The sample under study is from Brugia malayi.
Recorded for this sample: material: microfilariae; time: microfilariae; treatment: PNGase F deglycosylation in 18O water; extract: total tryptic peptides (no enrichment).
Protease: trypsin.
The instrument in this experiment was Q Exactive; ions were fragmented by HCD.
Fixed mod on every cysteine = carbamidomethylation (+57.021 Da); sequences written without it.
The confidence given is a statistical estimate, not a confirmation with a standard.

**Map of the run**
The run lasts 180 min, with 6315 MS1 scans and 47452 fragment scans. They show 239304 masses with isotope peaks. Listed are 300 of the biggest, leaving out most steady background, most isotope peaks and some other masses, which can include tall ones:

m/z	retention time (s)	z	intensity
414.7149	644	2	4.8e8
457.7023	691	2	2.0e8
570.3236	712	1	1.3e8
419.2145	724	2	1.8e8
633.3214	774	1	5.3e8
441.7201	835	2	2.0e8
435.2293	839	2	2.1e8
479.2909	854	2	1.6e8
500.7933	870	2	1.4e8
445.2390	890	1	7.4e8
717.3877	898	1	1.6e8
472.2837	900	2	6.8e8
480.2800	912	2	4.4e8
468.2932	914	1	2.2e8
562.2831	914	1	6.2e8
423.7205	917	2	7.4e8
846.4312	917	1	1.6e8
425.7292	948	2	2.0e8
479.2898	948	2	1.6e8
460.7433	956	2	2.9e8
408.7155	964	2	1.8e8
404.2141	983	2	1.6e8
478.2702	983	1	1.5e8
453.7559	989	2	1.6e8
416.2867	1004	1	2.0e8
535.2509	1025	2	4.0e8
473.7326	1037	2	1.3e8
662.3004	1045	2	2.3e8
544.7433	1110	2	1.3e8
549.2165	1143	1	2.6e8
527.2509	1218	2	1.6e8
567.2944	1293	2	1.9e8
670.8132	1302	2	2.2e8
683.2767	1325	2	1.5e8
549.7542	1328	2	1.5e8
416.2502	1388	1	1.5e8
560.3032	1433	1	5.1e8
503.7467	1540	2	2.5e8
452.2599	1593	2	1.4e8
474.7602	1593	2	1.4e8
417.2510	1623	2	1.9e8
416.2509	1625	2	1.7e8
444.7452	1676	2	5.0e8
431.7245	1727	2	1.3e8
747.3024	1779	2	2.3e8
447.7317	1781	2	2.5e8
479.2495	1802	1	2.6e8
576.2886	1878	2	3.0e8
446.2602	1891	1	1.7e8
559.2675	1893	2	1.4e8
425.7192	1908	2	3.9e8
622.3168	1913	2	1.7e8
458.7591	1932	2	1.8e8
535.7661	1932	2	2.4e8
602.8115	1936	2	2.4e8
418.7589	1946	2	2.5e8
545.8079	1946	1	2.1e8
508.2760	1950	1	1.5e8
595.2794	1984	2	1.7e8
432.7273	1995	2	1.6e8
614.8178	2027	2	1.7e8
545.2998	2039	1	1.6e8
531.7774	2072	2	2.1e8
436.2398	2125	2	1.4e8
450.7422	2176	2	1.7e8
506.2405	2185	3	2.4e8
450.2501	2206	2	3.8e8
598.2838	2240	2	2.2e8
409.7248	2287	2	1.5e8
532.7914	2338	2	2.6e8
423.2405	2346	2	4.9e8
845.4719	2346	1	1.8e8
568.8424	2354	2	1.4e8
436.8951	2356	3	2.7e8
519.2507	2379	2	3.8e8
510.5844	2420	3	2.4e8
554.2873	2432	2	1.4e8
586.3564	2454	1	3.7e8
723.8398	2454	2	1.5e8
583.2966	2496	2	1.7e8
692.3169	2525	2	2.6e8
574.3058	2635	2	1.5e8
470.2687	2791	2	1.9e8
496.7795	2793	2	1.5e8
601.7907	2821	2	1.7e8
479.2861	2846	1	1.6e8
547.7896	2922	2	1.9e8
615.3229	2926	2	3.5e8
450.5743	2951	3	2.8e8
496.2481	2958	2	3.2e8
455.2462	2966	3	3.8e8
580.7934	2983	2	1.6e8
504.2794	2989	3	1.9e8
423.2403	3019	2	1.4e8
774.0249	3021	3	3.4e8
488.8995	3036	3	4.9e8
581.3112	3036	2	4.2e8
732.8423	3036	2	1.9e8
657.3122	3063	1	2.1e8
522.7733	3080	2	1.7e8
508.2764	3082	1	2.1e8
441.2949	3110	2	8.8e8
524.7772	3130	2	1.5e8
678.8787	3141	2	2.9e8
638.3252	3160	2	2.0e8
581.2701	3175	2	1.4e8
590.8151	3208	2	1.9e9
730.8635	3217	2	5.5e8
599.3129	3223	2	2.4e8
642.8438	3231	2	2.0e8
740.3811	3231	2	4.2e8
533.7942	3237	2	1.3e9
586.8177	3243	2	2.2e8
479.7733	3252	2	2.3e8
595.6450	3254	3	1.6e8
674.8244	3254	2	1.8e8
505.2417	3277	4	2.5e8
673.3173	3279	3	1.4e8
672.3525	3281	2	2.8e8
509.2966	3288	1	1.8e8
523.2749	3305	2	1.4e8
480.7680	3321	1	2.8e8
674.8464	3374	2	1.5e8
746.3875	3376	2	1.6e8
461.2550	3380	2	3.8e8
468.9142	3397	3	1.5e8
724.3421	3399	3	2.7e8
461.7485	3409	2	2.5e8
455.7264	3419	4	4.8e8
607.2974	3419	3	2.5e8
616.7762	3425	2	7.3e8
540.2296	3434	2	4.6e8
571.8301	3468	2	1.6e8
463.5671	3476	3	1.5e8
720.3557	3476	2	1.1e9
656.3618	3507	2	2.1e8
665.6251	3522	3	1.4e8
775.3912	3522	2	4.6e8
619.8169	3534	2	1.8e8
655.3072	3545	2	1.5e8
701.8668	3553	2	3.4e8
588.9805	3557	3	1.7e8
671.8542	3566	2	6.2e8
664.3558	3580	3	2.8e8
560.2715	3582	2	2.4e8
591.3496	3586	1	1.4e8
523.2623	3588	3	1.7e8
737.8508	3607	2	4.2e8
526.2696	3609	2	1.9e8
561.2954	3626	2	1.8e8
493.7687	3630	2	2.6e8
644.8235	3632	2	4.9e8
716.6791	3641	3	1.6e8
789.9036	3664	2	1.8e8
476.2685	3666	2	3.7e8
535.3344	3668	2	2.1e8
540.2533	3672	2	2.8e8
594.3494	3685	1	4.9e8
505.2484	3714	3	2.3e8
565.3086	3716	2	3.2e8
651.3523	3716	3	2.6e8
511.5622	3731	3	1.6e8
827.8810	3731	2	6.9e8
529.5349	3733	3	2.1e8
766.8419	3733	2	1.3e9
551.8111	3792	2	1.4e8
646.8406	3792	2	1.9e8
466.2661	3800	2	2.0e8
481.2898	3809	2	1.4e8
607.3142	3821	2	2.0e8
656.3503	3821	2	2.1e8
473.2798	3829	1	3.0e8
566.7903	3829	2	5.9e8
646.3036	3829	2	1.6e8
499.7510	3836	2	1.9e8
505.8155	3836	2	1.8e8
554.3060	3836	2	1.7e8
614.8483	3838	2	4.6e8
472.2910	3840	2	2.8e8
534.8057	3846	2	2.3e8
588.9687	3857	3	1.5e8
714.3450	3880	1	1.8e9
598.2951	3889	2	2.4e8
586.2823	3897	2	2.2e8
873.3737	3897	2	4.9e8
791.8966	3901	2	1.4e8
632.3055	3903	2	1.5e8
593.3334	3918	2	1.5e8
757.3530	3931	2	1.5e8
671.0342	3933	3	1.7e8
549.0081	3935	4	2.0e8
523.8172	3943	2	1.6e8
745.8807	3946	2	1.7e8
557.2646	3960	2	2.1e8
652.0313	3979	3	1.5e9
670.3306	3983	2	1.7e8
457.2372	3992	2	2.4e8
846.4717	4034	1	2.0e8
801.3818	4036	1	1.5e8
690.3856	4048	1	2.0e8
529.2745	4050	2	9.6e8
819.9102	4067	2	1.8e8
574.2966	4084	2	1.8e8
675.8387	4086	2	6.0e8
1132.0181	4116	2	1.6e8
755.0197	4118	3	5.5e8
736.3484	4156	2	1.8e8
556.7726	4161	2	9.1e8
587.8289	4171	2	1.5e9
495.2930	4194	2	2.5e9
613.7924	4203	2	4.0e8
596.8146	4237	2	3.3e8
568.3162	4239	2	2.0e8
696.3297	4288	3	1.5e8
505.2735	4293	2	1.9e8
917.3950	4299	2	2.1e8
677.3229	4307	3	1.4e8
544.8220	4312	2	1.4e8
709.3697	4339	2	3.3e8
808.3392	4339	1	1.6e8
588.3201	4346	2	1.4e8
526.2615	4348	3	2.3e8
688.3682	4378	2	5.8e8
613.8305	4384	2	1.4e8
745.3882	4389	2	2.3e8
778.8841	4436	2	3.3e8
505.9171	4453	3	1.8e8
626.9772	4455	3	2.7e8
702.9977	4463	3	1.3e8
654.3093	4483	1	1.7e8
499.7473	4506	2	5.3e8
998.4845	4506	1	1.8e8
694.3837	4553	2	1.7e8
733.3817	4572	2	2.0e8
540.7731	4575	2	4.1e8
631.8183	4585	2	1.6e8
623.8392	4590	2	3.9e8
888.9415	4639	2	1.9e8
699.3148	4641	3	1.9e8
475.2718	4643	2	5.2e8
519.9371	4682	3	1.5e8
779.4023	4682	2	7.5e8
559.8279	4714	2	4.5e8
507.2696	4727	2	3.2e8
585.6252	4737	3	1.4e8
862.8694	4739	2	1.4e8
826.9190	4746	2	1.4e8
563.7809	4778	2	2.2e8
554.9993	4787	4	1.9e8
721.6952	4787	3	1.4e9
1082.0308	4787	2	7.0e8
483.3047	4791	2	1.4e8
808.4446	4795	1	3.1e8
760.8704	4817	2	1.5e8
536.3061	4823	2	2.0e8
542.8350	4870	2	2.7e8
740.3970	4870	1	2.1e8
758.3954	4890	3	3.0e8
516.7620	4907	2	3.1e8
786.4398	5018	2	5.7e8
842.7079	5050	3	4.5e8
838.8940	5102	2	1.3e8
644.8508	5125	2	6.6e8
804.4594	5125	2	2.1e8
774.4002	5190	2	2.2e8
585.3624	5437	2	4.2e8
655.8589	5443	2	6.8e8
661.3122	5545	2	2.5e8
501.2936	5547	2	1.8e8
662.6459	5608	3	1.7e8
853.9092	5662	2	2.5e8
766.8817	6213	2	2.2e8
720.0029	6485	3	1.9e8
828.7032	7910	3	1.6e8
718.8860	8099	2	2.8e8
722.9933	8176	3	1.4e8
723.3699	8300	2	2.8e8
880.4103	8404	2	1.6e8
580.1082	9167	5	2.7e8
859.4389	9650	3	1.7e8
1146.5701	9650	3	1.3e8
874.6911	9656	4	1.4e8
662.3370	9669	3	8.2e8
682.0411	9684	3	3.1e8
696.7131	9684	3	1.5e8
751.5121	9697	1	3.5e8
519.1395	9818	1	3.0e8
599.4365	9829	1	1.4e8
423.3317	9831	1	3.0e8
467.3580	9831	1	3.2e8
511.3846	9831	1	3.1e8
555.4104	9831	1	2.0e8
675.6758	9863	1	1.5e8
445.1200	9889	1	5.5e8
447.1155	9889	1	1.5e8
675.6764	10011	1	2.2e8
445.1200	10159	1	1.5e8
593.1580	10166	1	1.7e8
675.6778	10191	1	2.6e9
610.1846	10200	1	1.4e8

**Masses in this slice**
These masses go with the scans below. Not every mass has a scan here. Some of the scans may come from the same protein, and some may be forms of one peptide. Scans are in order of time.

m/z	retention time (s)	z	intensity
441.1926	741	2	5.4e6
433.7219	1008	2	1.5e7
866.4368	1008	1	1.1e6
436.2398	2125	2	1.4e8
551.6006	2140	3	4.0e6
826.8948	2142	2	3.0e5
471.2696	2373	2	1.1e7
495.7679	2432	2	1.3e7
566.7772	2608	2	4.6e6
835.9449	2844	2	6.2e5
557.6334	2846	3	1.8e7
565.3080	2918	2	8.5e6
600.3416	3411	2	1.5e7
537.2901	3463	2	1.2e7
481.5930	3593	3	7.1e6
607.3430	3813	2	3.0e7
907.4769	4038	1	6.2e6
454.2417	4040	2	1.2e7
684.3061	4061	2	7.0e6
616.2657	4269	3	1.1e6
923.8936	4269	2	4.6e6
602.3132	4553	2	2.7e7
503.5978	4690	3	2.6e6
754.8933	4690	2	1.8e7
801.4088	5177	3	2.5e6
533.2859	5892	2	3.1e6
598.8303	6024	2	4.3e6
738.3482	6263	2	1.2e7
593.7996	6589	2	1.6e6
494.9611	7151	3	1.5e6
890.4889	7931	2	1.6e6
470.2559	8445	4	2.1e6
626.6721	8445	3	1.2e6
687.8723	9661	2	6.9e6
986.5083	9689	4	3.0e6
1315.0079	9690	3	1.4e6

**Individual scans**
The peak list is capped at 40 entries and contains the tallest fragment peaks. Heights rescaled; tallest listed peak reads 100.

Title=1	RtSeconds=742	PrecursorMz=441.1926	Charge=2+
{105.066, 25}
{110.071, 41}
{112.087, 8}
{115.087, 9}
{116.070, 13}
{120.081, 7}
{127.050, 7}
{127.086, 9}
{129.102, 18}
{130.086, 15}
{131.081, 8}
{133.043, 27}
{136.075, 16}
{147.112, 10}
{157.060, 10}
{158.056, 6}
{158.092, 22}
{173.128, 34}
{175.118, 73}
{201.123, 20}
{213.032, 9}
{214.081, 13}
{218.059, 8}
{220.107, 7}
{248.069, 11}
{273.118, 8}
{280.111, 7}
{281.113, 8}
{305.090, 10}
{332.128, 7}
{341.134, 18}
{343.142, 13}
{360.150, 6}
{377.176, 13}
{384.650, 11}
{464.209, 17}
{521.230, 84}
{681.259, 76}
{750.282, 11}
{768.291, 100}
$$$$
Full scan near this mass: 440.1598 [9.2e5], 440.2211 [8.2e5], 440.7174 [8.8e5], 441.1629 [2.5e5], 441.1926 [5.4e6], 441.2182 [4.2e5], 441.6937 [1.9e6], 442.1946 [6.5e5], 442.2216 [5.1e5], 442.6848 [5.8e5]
Putative peptide: ISCGSSDR, probability 0.99
What each peak is: imm. R-NH3 (112.087); imm. C(cam) (133.043); y1-NH3 (158.092); a2 (173.128); y1 (175.118); b2 (201.123); internal-CG (218.059); internal-SC (248.069); y2-NH3 (273.118); internal-SCG (305.090); y6-H2O++ (332.128); y6++ (341.134); b3-H2O (343.142); y3-NH3 (360.150); y3 (377.176); y7++ (384.650); y4 (464.209); y5 (521.230); y6 (681.259); y7-H2O (750.282); y7 (768.291)

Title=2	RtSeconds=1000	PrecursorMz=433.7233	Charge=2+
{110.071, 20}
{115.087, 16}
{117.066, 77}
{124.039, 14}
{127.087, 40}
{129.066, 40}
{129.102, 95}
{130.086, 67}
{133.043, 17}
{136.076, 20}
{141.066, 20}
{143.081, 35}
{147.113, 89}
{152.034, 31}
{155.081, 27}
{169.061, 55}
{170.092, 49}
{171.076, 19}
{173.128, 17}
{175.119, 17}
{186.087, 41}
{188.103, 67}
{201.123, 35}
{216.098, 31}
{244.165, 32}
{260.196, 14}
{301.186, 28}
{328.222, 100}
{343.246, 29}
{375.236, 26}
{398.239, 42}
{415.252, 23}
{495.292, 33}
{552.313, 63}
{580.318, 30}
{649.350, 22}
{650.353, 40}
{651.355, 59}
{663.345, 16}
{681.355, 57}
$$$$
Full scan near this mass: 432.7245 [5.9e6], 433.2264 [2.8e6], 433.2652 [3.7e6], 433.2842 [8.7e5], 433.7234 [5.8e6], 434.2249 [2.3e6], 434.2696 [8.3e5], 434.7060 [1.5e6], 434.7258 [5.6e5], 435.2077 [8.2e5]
Putative peptide: GQEGPPGPK, probability 0.99
What each peak is: y1-H2O (129.102); y1-NH3 (130.086); y1 (147.113); b2-NH3 (169.061); b2 (186.087); y2 (244.165); y3 (301.186); y4 (398.239); y5 (495.292); y6 (552.313); y7-H2O (663.345); y7 (681.355)

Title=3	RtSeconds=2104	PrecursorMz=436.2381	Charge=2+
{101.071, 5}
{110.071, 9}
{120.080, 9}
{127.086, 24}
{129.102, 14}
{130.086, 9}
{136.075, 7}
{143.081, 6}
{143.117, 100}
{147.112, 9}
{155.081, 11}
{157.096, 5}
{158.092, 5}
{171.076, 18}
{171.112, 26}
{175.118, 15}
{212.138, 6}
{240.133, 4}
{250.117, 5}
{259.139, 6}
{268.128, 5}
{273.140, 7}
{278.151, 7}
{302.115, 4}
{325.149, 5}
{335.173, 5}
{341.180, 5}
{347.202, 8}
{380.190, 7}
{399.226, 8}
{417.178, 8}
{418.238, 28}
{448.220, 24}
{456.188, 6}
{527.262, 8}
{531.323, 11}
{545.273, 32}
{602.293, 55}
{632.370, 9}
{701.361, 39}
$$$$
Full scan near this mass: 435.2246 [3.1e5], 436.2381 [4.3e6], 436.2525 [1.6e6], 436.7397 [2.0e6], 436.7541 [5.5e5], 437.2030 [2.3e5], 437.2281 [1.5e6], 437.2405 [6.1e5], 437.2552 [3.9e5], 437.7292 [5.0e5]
Putative peptide: GIVGPP(ox)GMK, probability 0.80; alternatively GIVGPPGM(ox)K, probability 0.20
These differ only in where the modification sits.
What each peak is under the best match: internal-GP-CO (127.086); y1-H2O (129.102); y1-NH3 (130.086); internal-P(ox)G-CO (143.081); a2 (143.117); y1 (147.112); internal-GP (155.081); internal-VG (157.096); internal-P(ox)G (171.076); b2 (171.112); internal-GPP(ox) (268.128); y5++ (273.140); y2 (278.151); internal-P(ox)GM (302.115); internal-GPP(ox)G (325.149); y3 (335.173); y4 (448.220); y5 (545.273); y6 (602.293); y7 (701.361)

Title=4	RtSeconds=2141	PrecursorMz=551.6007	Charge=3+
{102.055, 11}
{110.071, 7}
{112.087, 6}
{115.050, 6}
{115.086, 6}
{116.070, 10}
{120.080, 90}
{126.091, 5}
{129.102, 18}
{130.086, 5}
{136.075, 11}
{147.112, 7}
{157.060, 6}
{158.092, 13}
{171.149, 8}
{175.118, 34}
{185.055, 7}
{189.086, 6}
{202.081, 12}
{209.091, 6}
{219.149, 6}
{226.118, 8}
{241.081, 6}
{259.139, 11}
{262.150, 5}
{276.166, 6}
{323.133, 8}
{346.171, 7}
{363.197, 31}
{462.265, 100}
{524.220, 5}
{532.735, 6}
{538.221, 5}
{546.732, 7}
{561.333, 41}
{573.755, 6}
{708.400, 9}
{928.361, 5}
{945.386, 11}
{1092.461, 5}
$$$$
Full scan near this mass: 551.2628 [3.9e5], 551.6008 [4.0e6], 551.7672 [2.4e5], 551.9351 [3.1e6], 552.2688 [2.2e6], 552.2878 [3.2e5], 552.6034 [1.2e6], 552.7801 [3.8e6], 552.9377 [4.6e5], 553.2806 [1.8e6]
Putative peptide: SNNKEEENFVVSTR, probability 0.99
What each peak is: imm. E (102.055); imm. R-NH3 (112.087); imm. F (120.080); y1-NH3 (158.092); y1 (175.118); b2-NH3 (185.055); internal-ST (189.086); b2 (202.081); y2-NH3 (259.139); y2 (276.166); y3-NH3 (346.171); y3 (363.197); y4 (462.265); b9-NH3++ (538.221); b9++ (546.732); y5 (561.333); y6 (708.400); b8-NH3 (928.361); b8 (945.386); b9 (1092.461)

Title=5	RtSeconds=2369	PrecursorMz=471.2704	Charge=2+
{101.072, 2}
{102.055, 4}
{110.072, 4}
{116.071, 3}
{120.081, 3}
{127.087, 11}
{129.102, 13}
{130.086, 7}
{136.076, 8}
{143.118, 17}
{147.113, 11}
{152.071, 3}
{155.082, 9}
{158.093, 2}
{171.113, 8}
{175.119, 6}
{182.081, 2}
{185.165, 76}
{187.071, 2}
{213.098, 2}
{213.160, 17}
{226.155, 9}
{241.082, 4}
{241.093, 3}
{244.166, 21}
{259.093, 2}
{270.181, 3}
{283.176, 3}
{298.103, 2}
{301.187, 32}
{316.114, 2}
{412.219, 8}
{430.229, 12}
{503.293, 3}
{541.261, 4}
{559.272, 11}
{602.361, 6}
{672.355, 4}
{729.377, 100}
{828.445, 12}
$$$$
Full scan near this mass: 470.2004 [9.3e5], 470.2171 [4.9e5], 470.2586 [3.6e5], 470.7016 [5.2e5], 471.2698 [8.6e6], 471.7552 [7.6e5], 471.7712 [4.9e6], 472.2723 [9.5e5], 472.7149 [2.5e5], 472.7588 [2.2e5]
Putative peptide: LVGIEEGPK, probability 0.99
What each peak is: imm. E (102.055); internal-GP-CO (127.087); y1-H2O (129.102); y1-NH3 (130.086); internal-GI-CO (143.118); y1 (147.113); internal-GP (155.082); internal-GI (171.113); a2 (185.165); internal-EG (187.071); b2 (213.160); y2-H2O (226.155); internal-EE-H2O (241.082); y2 (244.166); internal-EE (259.093); b3 (270.181); y3-H2O (283.176); internal-EEG-H2O (298.103); y3 (301.187); internal-EEG (316.114); y4-H2O (412.219); y4 (430.229); y5-H2O (541.261); y5 (559.272); y6 (672.355); y7 (729.377); y8 (828.445)

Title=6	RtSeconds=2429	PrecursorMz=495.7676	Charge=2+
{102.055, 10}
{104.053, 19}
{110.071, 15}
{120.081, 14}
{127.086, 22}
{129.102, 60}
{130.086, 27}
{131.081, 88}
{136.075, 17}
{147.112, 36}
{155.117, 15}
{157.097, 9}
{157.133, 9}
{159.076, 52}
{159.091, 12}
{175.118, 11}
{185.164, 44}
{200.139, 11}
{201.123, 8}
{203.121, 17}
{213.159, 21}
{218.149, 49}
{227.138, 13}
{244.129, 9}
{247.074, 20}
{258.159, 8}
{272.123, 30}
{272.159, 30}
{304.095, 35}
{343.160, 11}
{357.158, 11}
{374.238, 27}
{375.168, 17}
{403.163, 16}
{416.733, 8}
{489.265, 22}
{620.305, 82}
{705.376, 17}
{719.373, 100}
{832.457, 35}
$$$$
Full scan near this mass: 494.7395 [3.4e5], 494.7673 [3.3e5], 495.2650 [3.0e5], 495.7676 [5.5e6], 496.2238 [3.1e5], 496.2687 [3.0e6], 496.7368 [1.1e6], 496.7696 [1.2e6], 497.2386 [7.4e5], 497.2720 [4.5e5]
Putative peptide: SAIVMDGVAK, probability 0.99
What each peak is: imm. M (104.053); y1-H2O (129.102); y1-NH3 (130.086); a2 (131.081); y1 (147.112); internal-GV (157.097); b2 (159.076); internal-IV-CO (185.164); y2-H2O (200.139); y2-NH3 (201.123); internal-IV (213.159); y2 (218.149); internal-MD (247.074); internal-DGV (272.123); b3 (272.159); internal-MDG (304.095); internal-DGVA (343.160); y4 (374.238); internal-VMDG (403.163); y8++ (416.733); y5 (489.265); y6 (620.305); y7 (719.373); y8 (832.457)

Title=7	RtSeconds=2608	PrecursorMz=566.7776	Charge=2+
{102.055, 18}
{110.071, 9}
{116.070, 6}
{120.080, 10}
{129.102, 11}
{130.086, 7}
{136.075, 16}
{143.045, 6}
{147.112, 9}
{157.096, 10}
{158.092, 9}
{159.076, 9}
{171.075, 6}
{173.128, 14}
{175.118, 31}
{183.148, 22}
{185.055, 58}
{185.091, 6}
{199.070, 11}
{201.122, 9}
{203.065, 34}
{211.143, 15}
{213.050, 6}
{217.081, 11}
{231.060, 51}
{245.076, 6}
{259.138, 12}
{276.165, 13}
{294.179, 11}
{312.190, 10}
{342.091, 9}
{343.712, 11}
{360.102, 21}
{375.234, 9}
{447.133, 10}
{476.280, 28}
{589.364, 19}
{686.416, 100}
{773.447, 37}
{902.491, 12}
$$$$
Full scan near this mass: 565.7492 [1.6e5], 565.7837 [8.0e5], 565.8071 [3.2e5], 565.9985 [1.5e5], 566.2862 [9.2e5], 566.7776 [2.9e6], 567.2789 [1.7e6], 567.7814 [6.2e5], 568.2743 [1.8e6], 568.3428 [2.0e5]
Putative peptide: DDESPLTVTR, probability 0.99
What each peak is: imm. E (102.055); internal-SP-CO (157.096); y1-NH3 (158.092); internal-TV-CO (173.128); y1 (175.118); internal-PL-CO (183.148); internal-SP (185.091); internal-ES-H2O (199.070); internal-TV (201.122); a2 (203.065); internal-PL (211.143); b2-H2O (213.050); internal-ES (217.081); b2 (231.060); internal-DE (245.076); y2-NH3 (259.138); y2 (276.165); internal-PLT-H2O (294.179); internal-PLT (312.190); b3-H2O (342.091); y6++ (343.712); b3 (360.102); y3 (375.234); b4 (447.133); y4 (476.280); y5 (589.364); y6 (686.416); y7 (773.447); y8 (902.491)

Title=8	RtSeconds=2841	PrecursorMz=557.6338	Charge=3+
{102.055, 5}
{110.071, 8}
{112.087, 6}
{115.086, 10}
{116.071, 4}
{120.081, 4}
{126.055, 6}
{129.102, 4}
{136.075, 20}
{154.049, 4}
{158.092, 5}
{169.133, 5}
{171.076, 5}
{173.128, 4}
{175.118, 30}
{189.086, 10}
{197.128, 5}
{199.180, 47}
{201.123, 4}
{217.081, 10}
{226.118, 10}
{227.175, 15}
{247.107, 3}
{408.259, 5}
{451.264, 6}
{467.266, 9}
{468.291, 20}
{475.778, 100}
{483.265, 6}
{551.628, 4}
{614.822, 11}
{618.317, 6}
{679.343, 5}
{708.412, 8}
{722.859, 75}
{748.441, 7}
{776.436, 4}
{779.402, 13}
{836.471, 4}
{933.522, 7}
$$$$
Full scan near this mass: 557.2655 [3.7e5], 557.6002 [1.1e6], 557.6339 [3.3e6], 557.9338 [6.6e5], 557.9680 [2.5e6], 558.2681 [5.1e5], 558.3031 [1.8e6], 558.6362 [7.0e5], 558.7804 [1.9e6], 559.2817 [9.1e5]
Putative peptide: ILSEYDPQTRPPVR, probability 0.99
What each peak is: imm. E (102.055); imm. R-NH3 (112.087); imm. Y (136.075); y1-NH3 (158.092); internal-PV-CO (169.133); internal-LS-CO (173.128); y1 (175.118); internal-SE-CO (189.086); internal-PV (197.128); a2 (199.180); internal-LS (201.123); internal-SE (217.081); internal-PQ (226.118); b2 (227.175); y4-NH3 (451.264); y8-NH3++ (467.266); y4 (468.291); y8++ (475.778); internal-PQTR (483.265); prec-H2O+++ (551.628); y10++ (614.822); y11++ (679.343); y6-NH3 (708.412); y12++ (722.859); y13++ (779.402); y7-NH3 (836.471); y8-NH3 (933.522)

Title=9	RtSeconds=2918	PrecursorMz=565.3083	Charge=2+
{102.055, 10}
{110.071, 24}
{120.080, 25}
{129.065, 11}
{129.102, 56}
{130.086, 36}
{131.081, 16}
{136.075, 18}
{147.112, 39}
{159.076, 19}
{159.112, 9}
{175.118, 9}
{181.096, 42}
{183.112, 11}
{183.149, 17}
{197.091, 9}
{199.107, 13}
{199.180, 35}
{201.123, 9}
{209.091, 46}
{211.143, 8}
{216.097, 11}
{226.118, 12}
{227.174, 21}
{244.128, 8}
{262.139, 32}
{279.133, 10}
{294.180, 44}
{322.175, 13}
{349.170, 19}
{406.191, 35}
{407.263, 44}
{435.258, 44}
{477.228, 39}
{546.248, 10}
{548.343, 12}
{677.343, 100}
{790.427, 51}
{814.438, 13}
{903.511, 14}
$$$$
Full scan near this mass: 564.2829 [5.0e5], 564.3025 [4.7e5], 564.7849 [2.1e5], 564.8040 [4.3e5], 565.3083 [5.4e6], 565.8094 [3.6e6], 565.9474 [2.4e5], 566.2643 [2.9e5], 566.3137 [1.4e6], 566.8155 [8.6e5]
Putative peptide: EPILLSAGSDK, probability 0.99
What each peak is: a1 (102.055); internal-AG (129.065); y1-H2O (129.102); y1-NH3 (130.086); internal-SA-CO (131.081); y1 (147.112); internal-SA (159.076); internal-LS-H2O (183.112); internal-PI-CO (183.149); a2 (199.107); internal-IL-CO (199.180); internal-LS (201.123); b2-H2O (209.091); internal-PI (211.143); internal-SAG (216.097); internal-IL (227.174); y2-H2O (244.128); y2 (262.139); b3-H2O (322.175); y3 (349.170); y4 (406.191); b4-H2O (435.258); y5 (477.228); y6-H2O (546.248); b5-H2O (548.343); y7 (677.343); y8 (790.427); y9 (903.511)

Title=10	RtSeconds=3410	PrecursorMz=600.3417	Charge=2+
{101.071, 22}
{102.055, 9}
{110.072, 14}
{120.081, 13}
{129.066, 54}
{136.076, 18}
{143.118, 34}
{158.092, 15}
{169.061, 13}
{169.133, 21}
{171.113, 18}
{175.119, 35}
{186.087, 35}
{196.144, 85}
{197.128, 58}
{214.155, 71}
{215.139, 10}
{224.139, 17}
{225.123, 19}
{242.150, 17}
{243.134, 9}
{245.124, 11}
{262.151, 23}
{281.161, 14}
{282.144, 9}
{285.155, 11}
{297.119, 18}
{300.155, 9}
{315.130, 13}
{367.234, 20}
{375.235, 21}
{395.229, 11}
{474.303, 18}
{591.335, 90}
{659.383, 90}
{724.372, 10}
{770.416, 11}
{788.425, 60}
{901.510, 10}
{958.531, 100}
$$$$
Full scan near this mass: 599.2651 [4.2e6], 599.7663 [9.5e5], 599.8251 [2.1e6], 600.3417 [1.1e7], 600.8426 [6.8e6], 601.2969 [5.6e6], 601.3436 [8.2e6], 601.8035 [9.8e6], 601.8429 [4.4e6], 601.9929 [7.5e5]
Putative peptide: QIGLEGQVLSR, probability 0.99
What each peak is: a1 (101.071); imm. E (102.055); internal-IG-CO (143.118); y1-NH3 (158.092); internal-IG (171.113); y1 (175.119); internal-GQ (186.087); a2 (214.155); internal-LE-CO (215.139); b2-H2O (224.139); b2-NH3 (225.123); b2 (242.150); internal-LE (243.134); y2-NH3 (245.124); y2 (262.151); b3-H2O (281.161); b3-NH3 (282.144); internal-GQV (285.155); internal-EGQ-H2O (297.119); internal-GLE (300.155); internal-EGQ (315.130); y3 (375.235); b4-NH3 (395.229); y4 (474.303); prec-H2O++ (591.335); y6 (659.383); y7-H2O (770.416); y7 (788.425); y8 (901.510); y9 (958.531)

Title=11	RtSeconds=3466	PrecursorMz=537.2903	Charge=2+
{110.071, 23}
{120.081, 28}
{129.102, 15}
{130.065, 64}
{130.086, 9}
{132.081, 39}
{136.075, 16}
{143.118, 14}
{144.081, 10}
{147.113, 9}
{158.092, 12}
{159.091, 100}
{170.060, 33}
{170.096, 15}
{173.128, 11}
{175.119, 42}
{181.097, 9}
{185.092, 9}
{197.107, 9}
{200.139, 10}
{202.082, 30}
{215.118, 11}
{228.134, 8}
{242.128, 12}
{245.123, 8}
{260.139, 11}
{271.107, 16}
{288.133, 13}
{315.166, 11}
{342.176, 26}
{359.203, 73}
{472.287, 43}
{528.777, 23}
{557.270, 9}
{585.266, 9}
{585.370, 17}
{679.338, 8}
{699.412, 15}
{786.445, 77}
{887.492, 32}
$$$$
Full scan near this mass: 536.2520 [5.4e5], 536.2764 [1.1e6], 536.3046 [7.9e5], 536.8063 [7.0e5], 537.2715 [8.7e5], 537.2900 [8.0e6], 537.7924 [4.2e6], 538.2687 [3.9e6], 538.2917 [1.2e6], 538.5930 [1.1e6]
Putative peptide: WTSNLLPSR, probability 0.99
What each peak is: y1-NH3 (158.092); imm. W (159.091); y1 (175.119); internal-PS (185.092); internal-SN (202.082); y4-NH3++ (228.134); y2-NH3 (245.123); a2 (260.139); b2 (288.133); internal-SNL (315.166); y3-NH3 (342.176); y3 (359.203); y4 (472.287); prec-NH3++ (528.777); b5-NH3 (585.266); y5 (585.370); y6 (699.412); y7 (786.445); y8 (887.492)

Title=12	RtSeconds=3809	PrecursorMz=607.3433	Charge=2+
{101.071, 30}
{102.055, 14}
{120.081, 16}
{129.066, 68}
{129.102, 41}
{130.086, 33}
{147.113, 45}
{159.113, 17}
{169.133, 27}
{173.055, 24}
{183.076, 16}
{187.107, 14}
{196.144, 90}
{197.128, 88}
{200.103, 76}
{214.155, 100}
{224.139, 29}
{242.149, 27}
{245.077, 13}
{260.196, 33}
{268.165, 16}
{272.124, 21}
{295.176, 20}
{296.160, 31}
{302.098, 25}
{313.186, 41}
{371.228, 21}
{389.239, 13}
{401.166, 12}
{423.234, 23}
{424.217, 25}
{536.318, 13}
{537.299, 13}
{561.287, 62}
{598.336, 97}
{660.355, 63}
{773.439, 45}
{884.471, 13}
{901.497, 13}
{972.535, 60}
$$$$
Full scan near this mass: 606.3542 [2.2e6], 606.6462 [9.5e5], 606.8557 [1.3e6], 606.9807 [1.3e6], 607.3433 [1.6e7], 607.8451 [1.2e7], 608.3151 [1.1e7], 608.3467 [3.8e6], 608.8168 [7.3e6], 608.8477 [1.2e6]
Putative peptide: QIAQIVGDELK, probability 0.99
What each peak is: a1 (101.071); imm. E (102.055); y1-H2O (129.102); y1-NH3 (130.086); y1 (147.113); internal-GD (173.055); internal-AQ (200.103); a2 (214.155); b2-H2O (224.139); b2 (242.149); internal-DE (245.077); y2 (260.196); internal-VGD (272.124); b3-H2O (295.176); b3-NH3 (296.160); internal-GDE (302.098); b3 (313.186); y3-H2O (371.228); y3 (389.239); internal-VGDE (401.166); b4-H2O (423.234); b4-NH3 (424.217); b5-H2O (536.318); b5-NH3 (537.299); y5 (561.287); prec-H2O++ (598.336); y6 (660.355); y7 (773.439); y8-NH3 (884.471); y8 (901.497); y9 (972.535)

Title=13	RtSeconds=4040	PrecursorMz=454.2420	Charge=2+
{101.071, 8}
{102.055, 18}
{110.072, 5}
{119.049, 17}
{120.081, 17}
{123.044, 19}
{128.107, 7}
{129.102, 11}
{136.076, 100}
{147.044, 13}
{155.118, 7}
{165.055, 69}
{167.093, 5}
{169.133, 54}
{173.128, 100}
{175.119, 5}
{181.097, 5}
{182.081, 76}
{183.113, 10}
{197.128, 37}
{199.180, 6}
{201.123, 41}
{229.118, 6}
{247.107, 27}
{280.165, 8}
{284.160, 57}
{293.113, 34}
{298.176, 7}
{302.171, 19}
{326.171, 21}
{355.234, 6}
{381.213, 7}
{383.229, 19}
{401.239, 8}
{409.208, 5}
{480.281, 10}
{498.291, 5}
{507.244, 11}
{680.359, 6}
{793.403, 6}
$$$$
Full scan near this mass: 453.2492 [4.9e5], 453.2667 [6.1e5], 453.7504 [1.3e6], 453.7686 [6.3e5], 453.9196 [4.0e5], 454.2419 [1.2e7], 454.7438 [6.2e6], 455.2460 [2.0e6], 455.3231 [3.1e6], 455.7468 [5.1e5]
Putative peptide: TVTVPVEY, probability 0.99
What each peak is: imm. E (102.055); imm. Y (136.076); internal-VP-CO (169.133); a2 (173.128); y1 (182.081); b2-H2O (183.113); internal-VP (197.128); b2 (201.123); internal-VE (229.118); internal-TVP-H2O (280.165); b3-H2O (284.160); y2-H2O (293.113); internal-TVP (298.176); b3 (302.171); internal-PVE (326.171); b4-H2O (383.229); b4 (401.239); b5-H2O (480.281); b5 (498.291); y4 (507.244)

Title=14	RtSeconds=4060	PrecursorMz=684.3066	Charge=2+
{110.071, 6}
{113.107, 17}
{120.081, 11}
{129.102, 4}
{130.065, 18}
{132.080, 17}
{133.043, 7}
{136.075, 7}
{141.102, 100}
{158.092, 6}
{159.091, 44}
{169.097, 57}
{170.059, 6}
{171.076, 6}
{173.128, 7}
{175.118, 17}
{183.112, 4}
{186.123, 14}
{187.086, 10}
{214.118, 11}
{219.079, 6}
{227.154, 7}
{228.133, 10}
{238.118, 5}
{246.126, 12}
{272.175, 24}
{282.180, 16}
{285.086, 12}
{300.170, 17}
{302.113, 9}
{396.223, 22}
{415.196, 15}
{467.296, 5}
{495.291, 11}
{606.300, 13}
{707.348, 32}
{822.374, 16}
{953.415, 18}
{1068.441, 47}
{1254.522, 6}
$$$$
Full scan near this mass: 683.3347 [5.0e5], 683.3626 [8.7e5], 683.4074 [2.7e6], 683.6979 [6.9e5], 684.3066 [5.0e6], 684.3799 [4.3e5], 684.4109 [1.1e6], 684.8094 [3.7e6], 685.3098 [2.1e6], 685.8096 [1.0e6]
Putative peptide: IWDMDTGTCIR, probability 0.99
What each peak is: imm. C(cam) (133.043); y1-NH3 (158.092); imm. W (159.091); y1 (175.118); a2 (272.175); b2 (300.170); b3 (415.196); y5 (606.300); y6 (707.348); y7 (822.374); y8 (953.415); y9 (1068.441); y10 (1254.522)

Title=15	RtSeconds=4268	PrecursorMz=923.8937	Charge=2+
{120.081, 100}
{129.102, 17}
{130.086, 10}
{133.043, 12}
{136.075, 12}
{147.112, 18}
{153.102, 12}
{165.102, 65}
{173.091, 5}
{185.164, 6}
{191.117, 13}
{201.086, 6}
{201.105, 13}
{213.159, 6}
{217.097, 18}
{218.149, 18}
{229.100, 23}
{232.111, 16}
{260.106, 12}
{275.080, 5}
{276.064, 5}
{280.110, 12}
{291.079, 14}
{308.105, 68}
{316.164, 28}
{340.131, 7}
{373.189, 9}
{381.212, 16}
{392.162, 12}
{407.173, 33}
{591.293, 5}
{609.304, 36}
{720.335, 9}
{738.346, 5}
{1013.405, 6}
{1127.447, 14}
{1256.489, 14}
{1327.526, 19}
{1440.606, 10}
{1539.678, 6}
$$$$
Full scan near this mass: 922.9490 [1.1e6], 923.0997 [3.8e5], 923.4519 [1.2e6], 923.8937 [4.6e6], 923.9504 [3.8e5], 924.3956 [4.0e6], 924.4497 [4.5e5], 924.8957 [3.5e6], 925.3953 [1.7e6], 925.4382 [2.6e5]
Putative peptide: FCVLAENCDEPMYAK, probability 0.99
What each peak is: imm. F (120.081); y1-H2O (129.102); y1-NH3 (130.086); imm. C(cam) (133.043); imm. Y (136.075); y1 (147.112); internal-AE-CO (173.091); internal-VL-CO (185.164); internal-AE (201.086); internal-PM-CO (201.105); internal-VL (213.159); y2 (218.149); internal-PM (229.100); internal-CV-CO (232.111); internal-CV (260.106); internal-NC (275.080); internal-CD (276.064); a2 (280.110); b2 (308.105); internal-CVL (373.189); y3 (381.212); internal-PMY (392.162); b3 (407.173); b5 (591.293); y5 (609.304); b6 (720.335); y6 (738.346); y8 (1013.405); y9 (1127.447); y10 (1256.489); y11 (1327.526); y12 (1440.606); y13 (1539.678)

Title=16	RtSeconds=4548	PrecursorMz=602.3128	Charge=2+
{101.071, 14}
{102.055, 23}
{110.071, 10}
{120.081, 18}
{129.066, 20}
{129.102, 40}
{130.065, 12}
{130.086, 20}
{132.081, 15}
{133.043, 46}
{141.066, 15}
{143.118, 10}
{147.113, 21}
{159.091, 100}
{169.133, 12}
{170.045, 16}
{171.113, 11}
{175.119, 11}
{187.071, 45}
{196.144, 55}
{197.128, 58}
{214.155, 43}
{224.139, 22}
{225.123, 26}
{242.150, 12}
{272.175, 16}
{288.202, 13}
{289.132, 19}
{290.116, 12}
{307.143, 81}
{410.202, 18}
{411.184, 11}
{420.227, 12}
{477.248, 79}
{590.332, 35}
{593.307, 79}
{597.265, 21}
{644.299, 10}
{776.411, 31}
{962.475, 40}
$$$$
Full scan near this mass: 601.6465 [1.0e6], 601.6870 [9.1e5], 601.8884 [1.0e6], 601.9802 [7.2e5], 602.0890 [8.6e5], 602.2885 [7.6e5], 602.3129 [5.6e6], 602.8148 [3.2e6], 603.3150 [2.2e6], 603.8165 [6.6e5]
Putative peptide: QLGEWIGLCK, probability 0.99
What each peak is: a1 (101.071); imm. E (102.055); y1-H2O (129.102); y1-NH3 (130.086); imm. C(cam) (133.043); internal-LG-CO (143.118); y1 (147.113); imm. W (159.091); internal-LG (171.113); internal-GE (187.071); a2 (214.155); b2-H2O (224.139); b2-NH3 (225.123); b2 (242.150); y2-H2O (289.132); y2-NH3 (290.116); y2 (307.143); b4-H2O (410.202); b4-NH3 (411.184); y3 (420.227); y4 (477.248); y5 (590.332); prec-H2O++ (593.307); b5-NH3 (597.265); y6 (776.411); y8 (962.475)

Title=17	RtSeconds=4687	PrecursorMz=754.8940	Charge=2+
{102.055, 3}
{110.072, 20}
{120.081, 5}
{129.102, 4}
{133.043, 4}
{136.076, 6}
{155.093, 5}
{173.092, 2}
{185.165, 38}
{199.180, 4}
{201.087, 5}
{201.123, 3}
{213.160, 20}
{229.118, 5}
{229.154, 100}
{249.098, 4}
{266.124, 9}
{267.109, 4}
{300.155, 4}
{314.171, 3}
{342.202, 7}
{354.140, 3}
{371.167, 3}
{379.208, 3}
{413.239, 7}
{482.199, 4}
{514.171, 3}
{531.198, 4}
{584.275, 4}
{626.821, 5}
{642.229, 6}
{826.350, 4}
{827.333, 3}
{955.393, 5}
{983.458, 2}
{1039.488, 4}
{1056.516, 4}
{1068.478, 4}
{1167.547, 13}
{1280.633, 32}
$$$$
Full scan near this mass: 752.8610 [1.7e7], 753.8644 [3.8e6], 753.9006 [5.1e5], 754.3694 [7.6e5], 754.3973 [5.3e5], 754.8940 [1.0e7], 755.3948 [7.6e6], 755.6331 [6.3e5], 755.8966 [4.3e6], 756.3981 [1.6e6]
Putative peptide: LVEALCSEHQIPL, probability 0.99
What each peak is: imm. E (102.055); imm. H (110.072); imm. C(cam) (133.043); internal-EA-CO (173.092); a2 (185.165); internal-EA (201.087); internal-VE-CO (201.123); b2 (213.160); internal-VE (229.118); y2 (229.154); internal-EH-H2O (249.098); internal-HQ (266.124); internal-EH (267.109); internal-VEA (300.155); internal-EAL (314.171); b3 (342.202); internal-SEH (354.140); internal-HQI (379.208); b4 (413.239); internal-SEHQ (482.199); internal-CSEH (514.171); b10++ (584.275); y8 (983.458); b9 (1039.488); b10 (1167.547); b11 (1280.633)

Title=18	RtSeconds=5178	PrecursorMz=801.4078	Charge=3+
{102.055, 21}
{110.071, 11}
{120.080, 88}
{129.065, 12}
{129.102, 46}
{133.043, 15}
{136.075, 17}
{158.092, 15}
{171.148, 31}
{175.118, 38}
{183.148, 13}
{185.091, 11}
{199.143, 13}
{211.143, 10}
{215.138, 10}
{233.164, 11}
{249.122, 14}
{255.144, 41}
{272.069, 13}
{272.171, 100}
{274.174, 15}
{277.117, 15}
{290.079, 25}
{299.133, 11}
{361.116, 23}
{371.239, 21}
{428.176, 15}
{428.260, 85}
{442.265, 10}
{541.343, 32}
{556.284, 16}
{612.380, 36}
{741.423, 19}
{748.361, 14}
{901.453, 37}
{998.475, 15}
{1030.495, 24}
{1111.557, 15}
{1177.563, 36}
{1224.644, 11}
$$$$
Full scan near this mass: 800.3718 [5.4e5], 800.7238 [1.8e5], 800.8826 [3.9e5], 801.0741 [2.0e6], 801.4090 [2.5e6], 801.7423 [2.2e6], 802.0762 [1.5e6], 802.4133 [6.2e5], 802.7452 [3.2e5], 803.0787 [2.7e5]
Putative peptide: VVKDPSNEELIFECEAIGVPR with an M+1 precursor, probability 0.90
What each peak is: imm. E (102.055); imm. F (120.080); imm. C(cam) (133.043); y1-NH3 (158.092); a2 (171.148); y1 (175.118); internal-PS (185.091); b2 (199.143); internal-FE-CO (249.122); y2-NH3 (255.144); internal-EC-H2O (272.069); y2 (272.171); internal-FE (277.117); internal-EC (290.079); internal-PSN (299.133); internal-CEA (361.116); y3 (371.239); internal-PSNE (428.176); y4 (428.260); b4 (442.265); y5 (541.343); b10++ (556.284); y6 (612.380); y7 (741.423); y8 (901.453); b9 (998.475); y9 (1030.495); b10 (1111.557); y10 (1177.563); b11 (1224.644)

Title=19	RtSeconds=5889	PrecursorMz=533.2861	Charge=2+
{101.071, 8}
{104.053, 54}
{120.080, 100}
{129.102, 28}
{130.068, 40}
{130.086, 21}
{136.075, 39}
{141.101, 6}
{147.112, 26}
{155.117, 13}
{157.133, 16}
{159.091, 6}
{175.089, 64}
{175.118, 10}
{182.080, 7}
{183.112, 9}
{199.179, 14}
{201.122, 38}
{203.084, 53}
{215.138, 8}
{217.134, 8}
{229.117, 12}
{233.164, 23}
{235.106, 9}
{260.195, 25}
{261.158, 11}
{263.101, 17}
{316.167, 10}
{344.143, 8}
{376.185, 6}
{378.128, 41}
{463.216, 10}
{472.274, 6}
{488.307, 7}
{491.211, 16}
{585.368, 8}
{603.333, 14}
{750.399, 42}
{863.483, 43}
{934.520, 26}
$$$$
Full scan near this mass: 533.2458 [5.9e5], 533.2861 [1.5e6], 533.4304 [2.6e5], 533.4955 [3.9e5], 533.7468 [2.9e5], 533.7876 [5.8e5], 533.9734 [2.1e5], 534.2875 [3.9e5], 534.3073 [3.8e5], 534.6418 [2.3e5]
Putative peptide: MAIFDEVIK, probability 0.99
What each peak is: imm. M (104.053); imm. F (120.080); y1-H2O (129.102); y1-NH3 (130.086); y1 (147.112); a2 (175.089); internal-EV-CO (201.122); b2 (203.084); internal-EV (229.117); internal-IF-CO (233.164); internal-FD-CO (235.106); y2 (260.195); internal-IF (261.158); internal-FD (263.101); b3 (316.167); internal-DEV (344.143); internal-IFD (376.185); y4 (488.307); internal-FDEV (491.211); y5 (603.333); y6 (750.399); y7 (863.483); y8 (934.520)

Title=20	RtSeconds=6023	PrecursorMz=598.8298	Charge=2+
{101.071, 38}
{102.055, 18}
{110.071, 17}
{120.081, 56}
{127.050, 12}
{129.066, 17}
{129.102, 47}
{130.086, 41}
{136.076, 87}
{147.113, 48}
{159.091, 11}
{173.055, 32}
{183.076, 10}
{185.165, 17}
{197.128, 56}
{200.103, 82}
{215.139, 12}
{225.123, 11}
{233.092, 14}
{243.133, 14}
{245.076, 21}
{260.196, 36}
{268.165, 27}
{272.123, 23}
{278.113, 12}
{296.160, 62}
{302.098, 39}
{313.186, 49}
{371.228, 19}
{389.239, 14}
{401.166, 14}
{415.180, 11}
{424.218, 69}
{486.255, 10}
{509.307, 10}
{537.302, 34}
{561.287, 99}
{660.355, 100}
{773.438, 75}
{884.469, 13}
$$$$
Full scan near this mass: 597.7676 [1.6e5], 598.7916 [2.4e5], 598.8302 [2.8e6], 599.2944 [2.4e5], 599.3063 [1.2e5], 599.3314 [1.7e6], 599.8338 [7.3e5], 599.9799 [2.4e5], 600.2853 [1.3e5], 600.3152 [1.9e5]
Against scan 12, this peptide measures about 17.03 Da lighter. Recurring here: that scan's y1, y2, y3, y5, y6 and y7. Shifted by that mass: that scan's b2 to 225.123, b3 to 296.160.
Putative peptide: (pyro)-QIAQIVGDELK, probability 0.99
What each peak is: imm. Q (101.071); imm. E (102.055); y1-H2O (129.102); y1-NH3 (130.086); y1 (147.113); internal-GD (173.055); a2 (197.128); internal-AQ (200.103); internal-EL-CO (215.139); b2 (225.123); internal-EL (243.133); internal-DE (245.076); y2 (260.196); a3 (268.165); internal-VGD (272.123); b3 (296.160); internal-GDE (302.098); internal-IAQ (313.186); y3-H2O (371.228); y3 (389.239); internal-VGDE (401.166); internal-GDEL (415.180); b4 (424.218); y4-H2O (486.255); a5 (509.307); b5 (537.302); y5 (561.287); y6 (660.355); y7 (773.438); y8-NH3 (884.469)

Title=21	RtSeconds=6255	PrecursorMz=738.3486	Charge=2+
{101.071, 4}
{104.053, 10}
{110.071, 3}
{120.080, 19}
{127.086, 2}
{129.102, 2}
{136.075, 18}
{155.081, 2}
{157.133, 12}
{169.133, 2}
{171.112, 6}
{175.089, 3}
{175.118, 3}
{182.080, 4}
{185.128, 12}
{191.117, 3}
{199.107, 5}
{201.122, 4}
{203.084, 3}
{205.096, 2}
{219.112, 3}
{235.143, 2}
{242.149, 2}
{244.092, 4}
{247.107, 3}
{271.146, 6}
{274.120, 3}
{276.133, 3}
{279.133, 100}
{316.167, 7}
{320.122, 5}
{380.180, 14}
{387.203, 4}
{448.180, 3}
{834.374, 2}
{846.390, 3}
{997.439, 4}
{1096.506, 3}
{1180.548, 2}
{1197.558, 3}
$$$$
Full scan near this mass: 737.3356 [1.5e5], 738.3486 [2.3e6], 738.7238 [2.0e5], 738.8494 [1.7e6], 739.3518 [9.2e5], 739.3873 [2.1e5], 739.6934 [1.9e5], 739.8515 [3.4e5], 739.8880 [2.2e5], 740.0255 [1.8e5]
Putative peptide: no confident match

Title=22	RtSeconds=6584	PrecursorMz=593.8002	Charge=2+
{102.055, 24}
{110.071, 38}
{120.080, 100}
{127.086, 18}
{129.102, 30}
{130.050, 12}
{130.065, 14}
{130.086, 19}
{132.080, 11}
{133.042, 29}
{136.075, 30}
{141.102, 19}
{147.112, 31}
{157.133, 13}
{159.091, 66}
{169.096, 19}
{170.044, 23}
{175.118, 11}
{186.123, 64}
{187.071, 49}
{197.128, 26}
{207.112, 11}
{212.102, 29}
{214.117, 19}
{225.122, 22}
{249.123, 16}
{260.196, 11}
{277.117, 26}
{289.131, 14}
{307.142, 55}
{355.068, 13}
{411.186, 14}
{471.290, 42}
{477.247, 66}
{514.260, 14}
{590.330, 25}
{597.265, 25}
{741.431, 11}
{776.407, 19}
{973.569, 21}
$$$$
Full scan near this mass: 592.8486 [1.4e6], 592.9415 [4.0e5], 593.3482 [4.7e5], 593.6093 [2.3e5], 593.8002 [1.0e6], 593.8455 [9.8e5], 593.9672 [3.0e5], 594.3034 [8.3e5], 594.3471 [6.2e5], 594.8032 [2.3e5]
Compared with scan 16, the neutral mass is about 17.03 Da lighter. The peaks in common include that scan's y1, y2, y4, y5 and y6. Moved by the same mass: scan 16's b2 to 225.122.
Putative peptide: (pyro)-QLGEWIGLCK, probability 0.99
What each peak is: imm. E (102.055); y1-H2O (129.102); y1-NH3 (130.086); imm. C(cam) (133.042); y1 (147.112); imm. W (159.091); a2 (197.128); b2-H2O (207.112); b2 (225.122); y2-H2O (289.131); y2 (307.142); b4 (411.186); y4 (477.247); y5 (590.330); b5 (597.265); y6 (776.407)

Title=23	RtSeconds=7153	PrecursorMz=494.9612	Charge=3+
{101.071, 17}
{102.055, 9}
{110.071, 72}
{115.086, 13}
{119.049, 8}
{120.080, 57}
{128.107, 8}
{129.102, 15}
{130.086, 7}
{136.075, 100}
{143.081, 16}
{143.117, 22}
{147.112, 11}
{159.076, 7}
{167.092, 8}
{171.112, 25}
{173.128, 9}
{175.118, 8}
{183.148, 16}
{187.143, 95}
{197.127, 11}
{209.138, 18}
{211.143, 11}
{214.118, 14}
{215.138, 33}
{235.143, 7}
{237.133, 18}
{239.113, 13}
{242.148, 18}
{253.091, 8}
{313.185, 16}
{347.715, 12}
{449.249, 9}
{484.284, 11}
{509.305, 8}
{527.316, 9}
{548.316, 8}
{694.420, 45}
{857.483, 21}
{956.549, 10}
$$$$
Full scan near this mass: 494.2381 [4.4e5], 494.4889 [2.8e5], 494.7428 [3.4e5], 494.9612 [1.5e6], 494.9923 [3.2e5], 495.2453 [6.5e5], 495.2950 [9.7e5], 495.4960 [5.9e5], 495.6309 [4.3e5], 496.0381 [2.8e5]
Putative peptide: TLVAAAVYPLTHVK, probability 0.90
What each peak is: imm. H (110.071); internal-AA-CO (115.086); y1-H2O (129.102); y1-NH3 (130.086); imm. Y (136.075); internal-AA (143.081); internal-VA-CO (143.117); y1 (147.112); internal-VA (171.112); internal-PL-CO (183.148); a2 (187.143); b2-H2O (197.127); internal-HV-CO (209.138); internal-PL (211.143); internal-AAA (214.118); b2 (215.138); internal-HV (237.133); internal-TH (239.113); internal-VAA (242.148); internal-VAAA (313.185); y6++ (347.715); internal-PLTH (449.249); y4 (484.284); b6-H2O (509.305); b6 (527.316); internal-PLTHV (548.316); y6 (694.420); y7 (857.483); y8 (956.549)

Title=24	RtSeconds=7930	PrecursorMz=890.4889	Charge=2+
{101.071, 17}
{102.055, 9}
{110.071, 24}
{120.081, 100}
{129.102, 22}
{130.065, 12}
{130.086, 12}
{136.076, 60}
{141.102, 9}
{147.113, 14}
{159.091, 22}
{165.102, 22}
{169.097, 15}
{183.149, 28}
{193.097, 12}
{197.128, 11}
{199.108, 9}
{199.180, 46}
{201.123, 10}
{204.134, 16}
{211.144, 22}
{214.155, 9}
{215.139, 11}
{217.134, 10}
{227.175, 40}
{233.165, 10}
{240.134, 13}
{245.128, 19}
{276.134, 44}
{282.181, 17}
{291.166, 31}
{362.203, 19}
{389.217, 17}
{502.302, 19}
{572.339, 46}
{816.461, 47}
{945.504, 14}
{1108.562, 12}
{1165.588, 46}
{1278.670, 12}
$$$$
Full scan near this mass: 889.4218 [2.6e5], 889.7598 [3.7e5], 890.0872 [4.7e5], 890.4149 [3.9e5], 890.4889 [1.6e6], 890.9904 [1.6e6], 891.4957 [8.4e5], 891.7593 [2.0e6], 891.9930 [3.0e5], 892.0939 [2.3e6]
Putative peptide: ILFQLGYEPFPLASGK, probability 0.99
What each peak is: imm. Q (101.071); imm. E (102.055); imm. F (120.081); y1-H2O (129.102); y1-NH3 (130.086); imm. Y (136.076); y1 (147.113); internal-PL-CO (183.149); a2 (199.180); y2 (204.134); internal-PL (211.144); internal-PF-CO (217.134); b2 (227.175); internal-PF (245.128); internal-FQ (276.134); internal-PLA (282.181); y3 (291.166); y4 (362.203); internal-LFQ (389.217); b4 (502.302); y6 (572.339); y8 (816.461); y9 (945.504); y10 (1108.562); y11 (1165.588); y12 (1278.670)

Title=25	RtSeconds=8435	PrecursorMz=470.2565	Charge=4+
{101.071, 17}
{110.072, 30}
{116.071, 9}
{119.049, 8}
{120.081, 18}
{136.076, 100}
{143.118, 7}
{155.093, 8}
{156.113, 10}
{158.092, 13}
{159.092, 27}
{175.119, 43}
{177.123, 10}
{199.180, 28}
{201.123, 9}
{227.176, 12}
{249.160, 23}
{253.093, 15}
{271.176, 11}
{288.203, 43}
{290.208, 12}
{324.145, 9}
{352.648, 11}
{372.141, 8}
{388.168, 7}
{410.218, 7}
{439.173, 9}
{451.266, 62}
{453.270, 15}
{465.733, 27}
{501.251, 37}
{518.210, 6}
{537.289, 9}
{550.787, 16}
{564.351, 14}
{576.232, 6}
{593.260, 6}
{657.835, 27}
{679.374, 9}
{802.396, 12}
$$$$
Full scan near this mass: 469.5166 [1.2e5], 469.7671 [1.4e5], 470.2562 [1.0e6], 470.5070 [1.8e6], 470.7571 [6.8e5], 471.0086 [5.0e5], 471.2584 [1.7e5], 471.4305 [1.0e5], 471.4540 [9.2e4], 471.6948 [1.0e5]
Putative peptide: ILWHDHQAVVDLYLR, probability 0.99
What each peak is: imm. Q (101.071); imm. H (110.072); imm. Y (136.076); y1-NH3 (158.092); imm. W (159.092); y1 (175.119); a2 (199.180); b2 (227.176); internal-HD (253.093); y2-NH3 (271.176); y2 (288.203); internal-WH (324.145); internal-WHD (439.173); y3 (451.266); b7++ (465.733); b8++ (501.251); internal-HDHQ (518.210); b9++ (550.787); y4 (564.351); internal-WHDH (576.232); b11++ (657.835); y5 (679.374); b6 (802.396)

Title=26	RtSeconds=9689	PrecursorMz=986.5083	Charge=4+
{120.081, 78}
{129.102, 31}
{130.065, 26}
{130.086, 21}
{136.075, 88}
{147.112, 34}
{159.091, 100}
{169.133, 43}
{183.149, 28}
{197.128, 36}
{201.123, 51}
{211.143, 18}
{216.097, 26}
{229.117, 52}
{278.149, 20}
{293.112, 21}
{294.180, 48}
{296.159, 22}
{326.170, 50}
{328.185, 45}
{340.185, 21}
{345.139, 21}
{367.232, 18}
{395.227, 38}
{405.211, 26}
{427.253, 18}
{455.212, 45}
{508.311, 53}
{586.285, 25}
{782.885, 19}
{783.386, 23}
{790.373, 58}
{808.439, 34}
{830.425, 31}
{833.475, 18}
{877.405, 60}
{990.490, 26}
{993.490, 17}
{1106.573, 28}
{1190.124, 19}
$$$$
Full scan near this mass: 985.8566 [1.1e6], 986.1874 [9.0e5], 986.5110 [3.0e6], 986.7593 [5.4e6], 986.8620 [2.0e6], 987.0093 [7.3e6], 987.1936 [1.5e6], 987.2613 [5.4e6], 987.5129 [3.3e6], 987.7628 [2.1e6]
Putative peptide: YPIEDIVYLWANSPPTVIPVEVSQELLSGFYEFK, probability 0.90
What each peak is: imm. F (120.081); y1-H2O (129.102); y1-NH3 (130.086); imm. Y (136.075); y1 (147.112); imm. W (159.091); internal-PV-CO (169.133); internal-PI-CO (183.149); internal-PV (197.128); internal-TV (201.123); internal-PI (211.143); internal-SQ (216.097); internal-DI (229.117); internal-PPT-H2O (278.149); internal-YE (293.112); y2 (294.180); internal-PPT (296.159); internal-PVE (326.170); internal-DIV (328.185); internal-PIE (340.185); internal-SQE (345.139); internal-PPTV (395.227); y3-H2O (405.211); internal-PIED (455.212); internal-PPTVI (508.311); y4 (586.285); y6 (790.373); b7 (830.425); y7 (877.405); y8 (990.490); b8 (993.490); b9 (1106.573); y21++ (1190.124)

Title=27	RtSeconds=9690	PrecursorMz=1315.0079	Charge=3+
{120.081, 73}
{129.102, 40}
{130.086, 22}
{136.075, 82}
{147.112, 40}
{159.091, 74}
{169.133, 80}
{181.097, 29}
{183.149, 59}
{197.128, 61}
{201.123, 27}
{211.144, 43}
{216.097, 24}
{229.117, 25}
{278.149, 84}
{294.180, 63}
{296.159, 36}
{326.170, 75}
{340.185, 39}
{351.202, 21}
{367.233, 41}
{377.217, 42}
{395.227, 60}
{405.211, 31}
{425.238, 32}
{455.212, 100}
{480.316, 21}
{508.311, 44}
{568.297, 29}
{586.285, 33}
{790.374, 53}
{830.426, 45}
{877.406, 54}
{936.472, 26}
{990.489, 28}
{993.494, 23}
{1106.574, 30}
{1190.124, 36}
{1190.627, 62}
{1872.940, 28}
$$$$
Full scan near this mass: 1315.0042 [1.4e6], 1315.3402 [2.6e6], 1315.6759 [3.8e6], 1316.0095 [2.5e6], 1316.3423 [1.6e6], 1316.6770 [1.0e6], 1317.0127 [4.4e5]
The same neutral mass as scan 26, in a different charge state and at about the same time. Shared peaks include that scan's b9, y1, y2, y4, y6, y7, y8 and y21++.
Putative peptide: YPIEDIVYLWANSPPTVIPVEVSQELLSGFYEFK, probability 0.90
What each peak is: imm. F (120.081); y1-H2O (129.102); y1-NH3 (130.086); imm. Y (136.075); y1 (147.112); imm. W (159.091); internal-PPT-H2O (278.149); y2 (294.180); internal-PPT (296.159); internal-PVE (326.170); internal-PIE (340.185); internal-PPTV (395.227); y3-H2O (405.211); internal-PVEV (425.238); internal-PIED (455.212); internal-PPTVI (508.311); internal-PIEDI (568.297); y4 (586.285); y6 (790.374); b7 (830.426); y7 (877.406); y16++ (936.472); y8 (990.489); b8 (993.494); b9 (1106.574); y21++ (1190.124); y21++ isotope (1190.627)

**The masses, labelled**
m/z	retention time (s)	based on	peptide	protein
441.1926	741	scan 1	ISCGSSDR	U5 small nuclear ribonucleoprotein 40 kDa protein (A0A0K0J9A6)
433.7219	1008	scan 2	GQEGPPGPK	Bm9360 (A0A8L7SL37)
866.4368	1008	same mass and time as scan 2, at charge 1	GQEGPPGPK	Bm9360 (A0A8L7SL37)
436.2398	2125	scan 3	GIVGPP(ox)GMK (site uncertain)	Bm9360 (A0A8L7SL37)
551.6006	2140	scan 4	SNNKEEENFVVSTR	Bma-mtch-1
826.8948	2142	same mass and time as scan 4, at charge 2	SNNKEEENFVVSTR	Bma-mtch-1
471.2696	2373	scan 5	LVGIEEGPK	Bma-mtch-1
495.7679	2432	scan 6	SAIVMDGVAK	bma-rps-12
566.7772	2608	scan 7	DDESPLTVTR	Bma-lgc-34
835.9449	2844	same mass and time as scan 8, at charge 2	ILSEYDPQTRPPVR	Bma-lgc-34
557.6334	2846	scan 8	ILSEYDPQTRPPVR	Bma-lgc-34
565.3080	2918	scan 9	EPILLSAGSDK	U5 small nuclear ribonucleoprotein 40 kDa protein (A0A0K0J9A6)
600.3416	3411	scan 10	QIGLEGQVLSR	Bma-lgc-34
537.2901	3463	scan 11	WTSNLLPSR	bma-rps-22
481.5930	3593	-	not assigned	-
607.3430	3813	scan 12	QIAQIVGDELK	Bma-mtch-1
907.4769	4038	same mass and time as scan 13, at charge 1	TVTVPVEY	Bma-lgc-34
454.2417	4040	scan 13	TVTVPVEY	Bma-lgc-34
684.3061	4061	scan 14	IWDMDTGTCIR	U5 small nuclear ribonucleoprotein 40 kDa protein (A0A0K0J9A6)
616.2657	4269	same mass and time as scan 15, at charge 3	FCVLAENCDEPMYAK	bma-rps-12
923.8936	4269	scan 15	FCVLAENCDEPMYAK	bma-rps-12
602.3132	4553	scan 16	QLGEWIGLCK	bma-rps-12
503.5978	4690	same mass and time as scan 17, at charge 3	LVEALCSEHQIPL	bma-rps-12
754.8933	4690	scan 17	LVEALCSEHQIPL	bma-rps-12
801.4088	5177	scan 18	VVKDPSNEELIFECEAIGVPR with an M+1 precursor	-
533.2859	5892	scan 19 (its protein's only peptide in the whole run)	MAIFDEVIK	Sulfhydryl oxidase (A0A0H5S433) (rests on one peptide)
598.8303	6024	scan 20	(pyro)-QIAQIVGDELK	Bma-mtch-1
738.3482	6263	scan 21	not assigned	-
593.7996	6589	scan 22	(pyro)-QLGEWIGLCK	bma-rps-12
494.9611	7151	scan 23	TLVAAAVYPLTHVK	Bma-mtch-1
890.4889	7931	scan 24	ILFQLGYEPFPLASGK	Bma-mtch-1
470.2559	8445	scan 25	ILWHDHQAVVDLYLR	Bma-lgc-34
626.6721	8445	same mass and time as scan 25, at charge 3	ILWHDHQAVVDLYLR	Bma-lgc-34
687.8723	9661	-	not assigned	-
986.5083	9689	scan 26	YPIEDIVYLWANSPPTVIPVEVSQELLSGFYEFK	Bma-lgc-34
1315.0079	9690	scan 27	YPIEDIVYLWANSPPTVIPVEVSQELLSGFYEFK	Bma-lgc-34

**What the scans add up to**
- Scans 1, 9 and 14: 3 peptides of U5 small nuclear ribonucleoprotein 40 kDa protein (Bm3208, A0A0K0J9A6). These scans cover residues 125-135, 290-297 and 329-339 of its 349 residues.
- Scans 2 and 3: 2 peptides of Bm9360 (A0A8L7SL37). These scans cover residues 69-86 of its 101 residues.
- Scans 4, 5, 12, 20, 23 and 24: 5 peptides of BMA-MTCH-1, isoform c (Bma-mtch-1, A0A1I9G3L3). These scans cover residues 29-58, 171-181, 191-199 and 240-253 of its 350 residues.
- Scans 6, 15, 16, 17 and 22: 4 peptides of 40S ribosomal protein S12 (bma-rps-12, A0A0J9XLT0). These scans cover residues 38-47, 63-90 and 98-107 of its 148 residues.
- Scans 7, 8, 10, 13, 25, 26 and 27: 6 peptides of BMA-LGC-34, isoform a (Bma-lgc-34, A0A1P6C6I1). These scans cover residues 37-61, 80-94, 159-166, 187-220 and 352-361 of its 406 residues.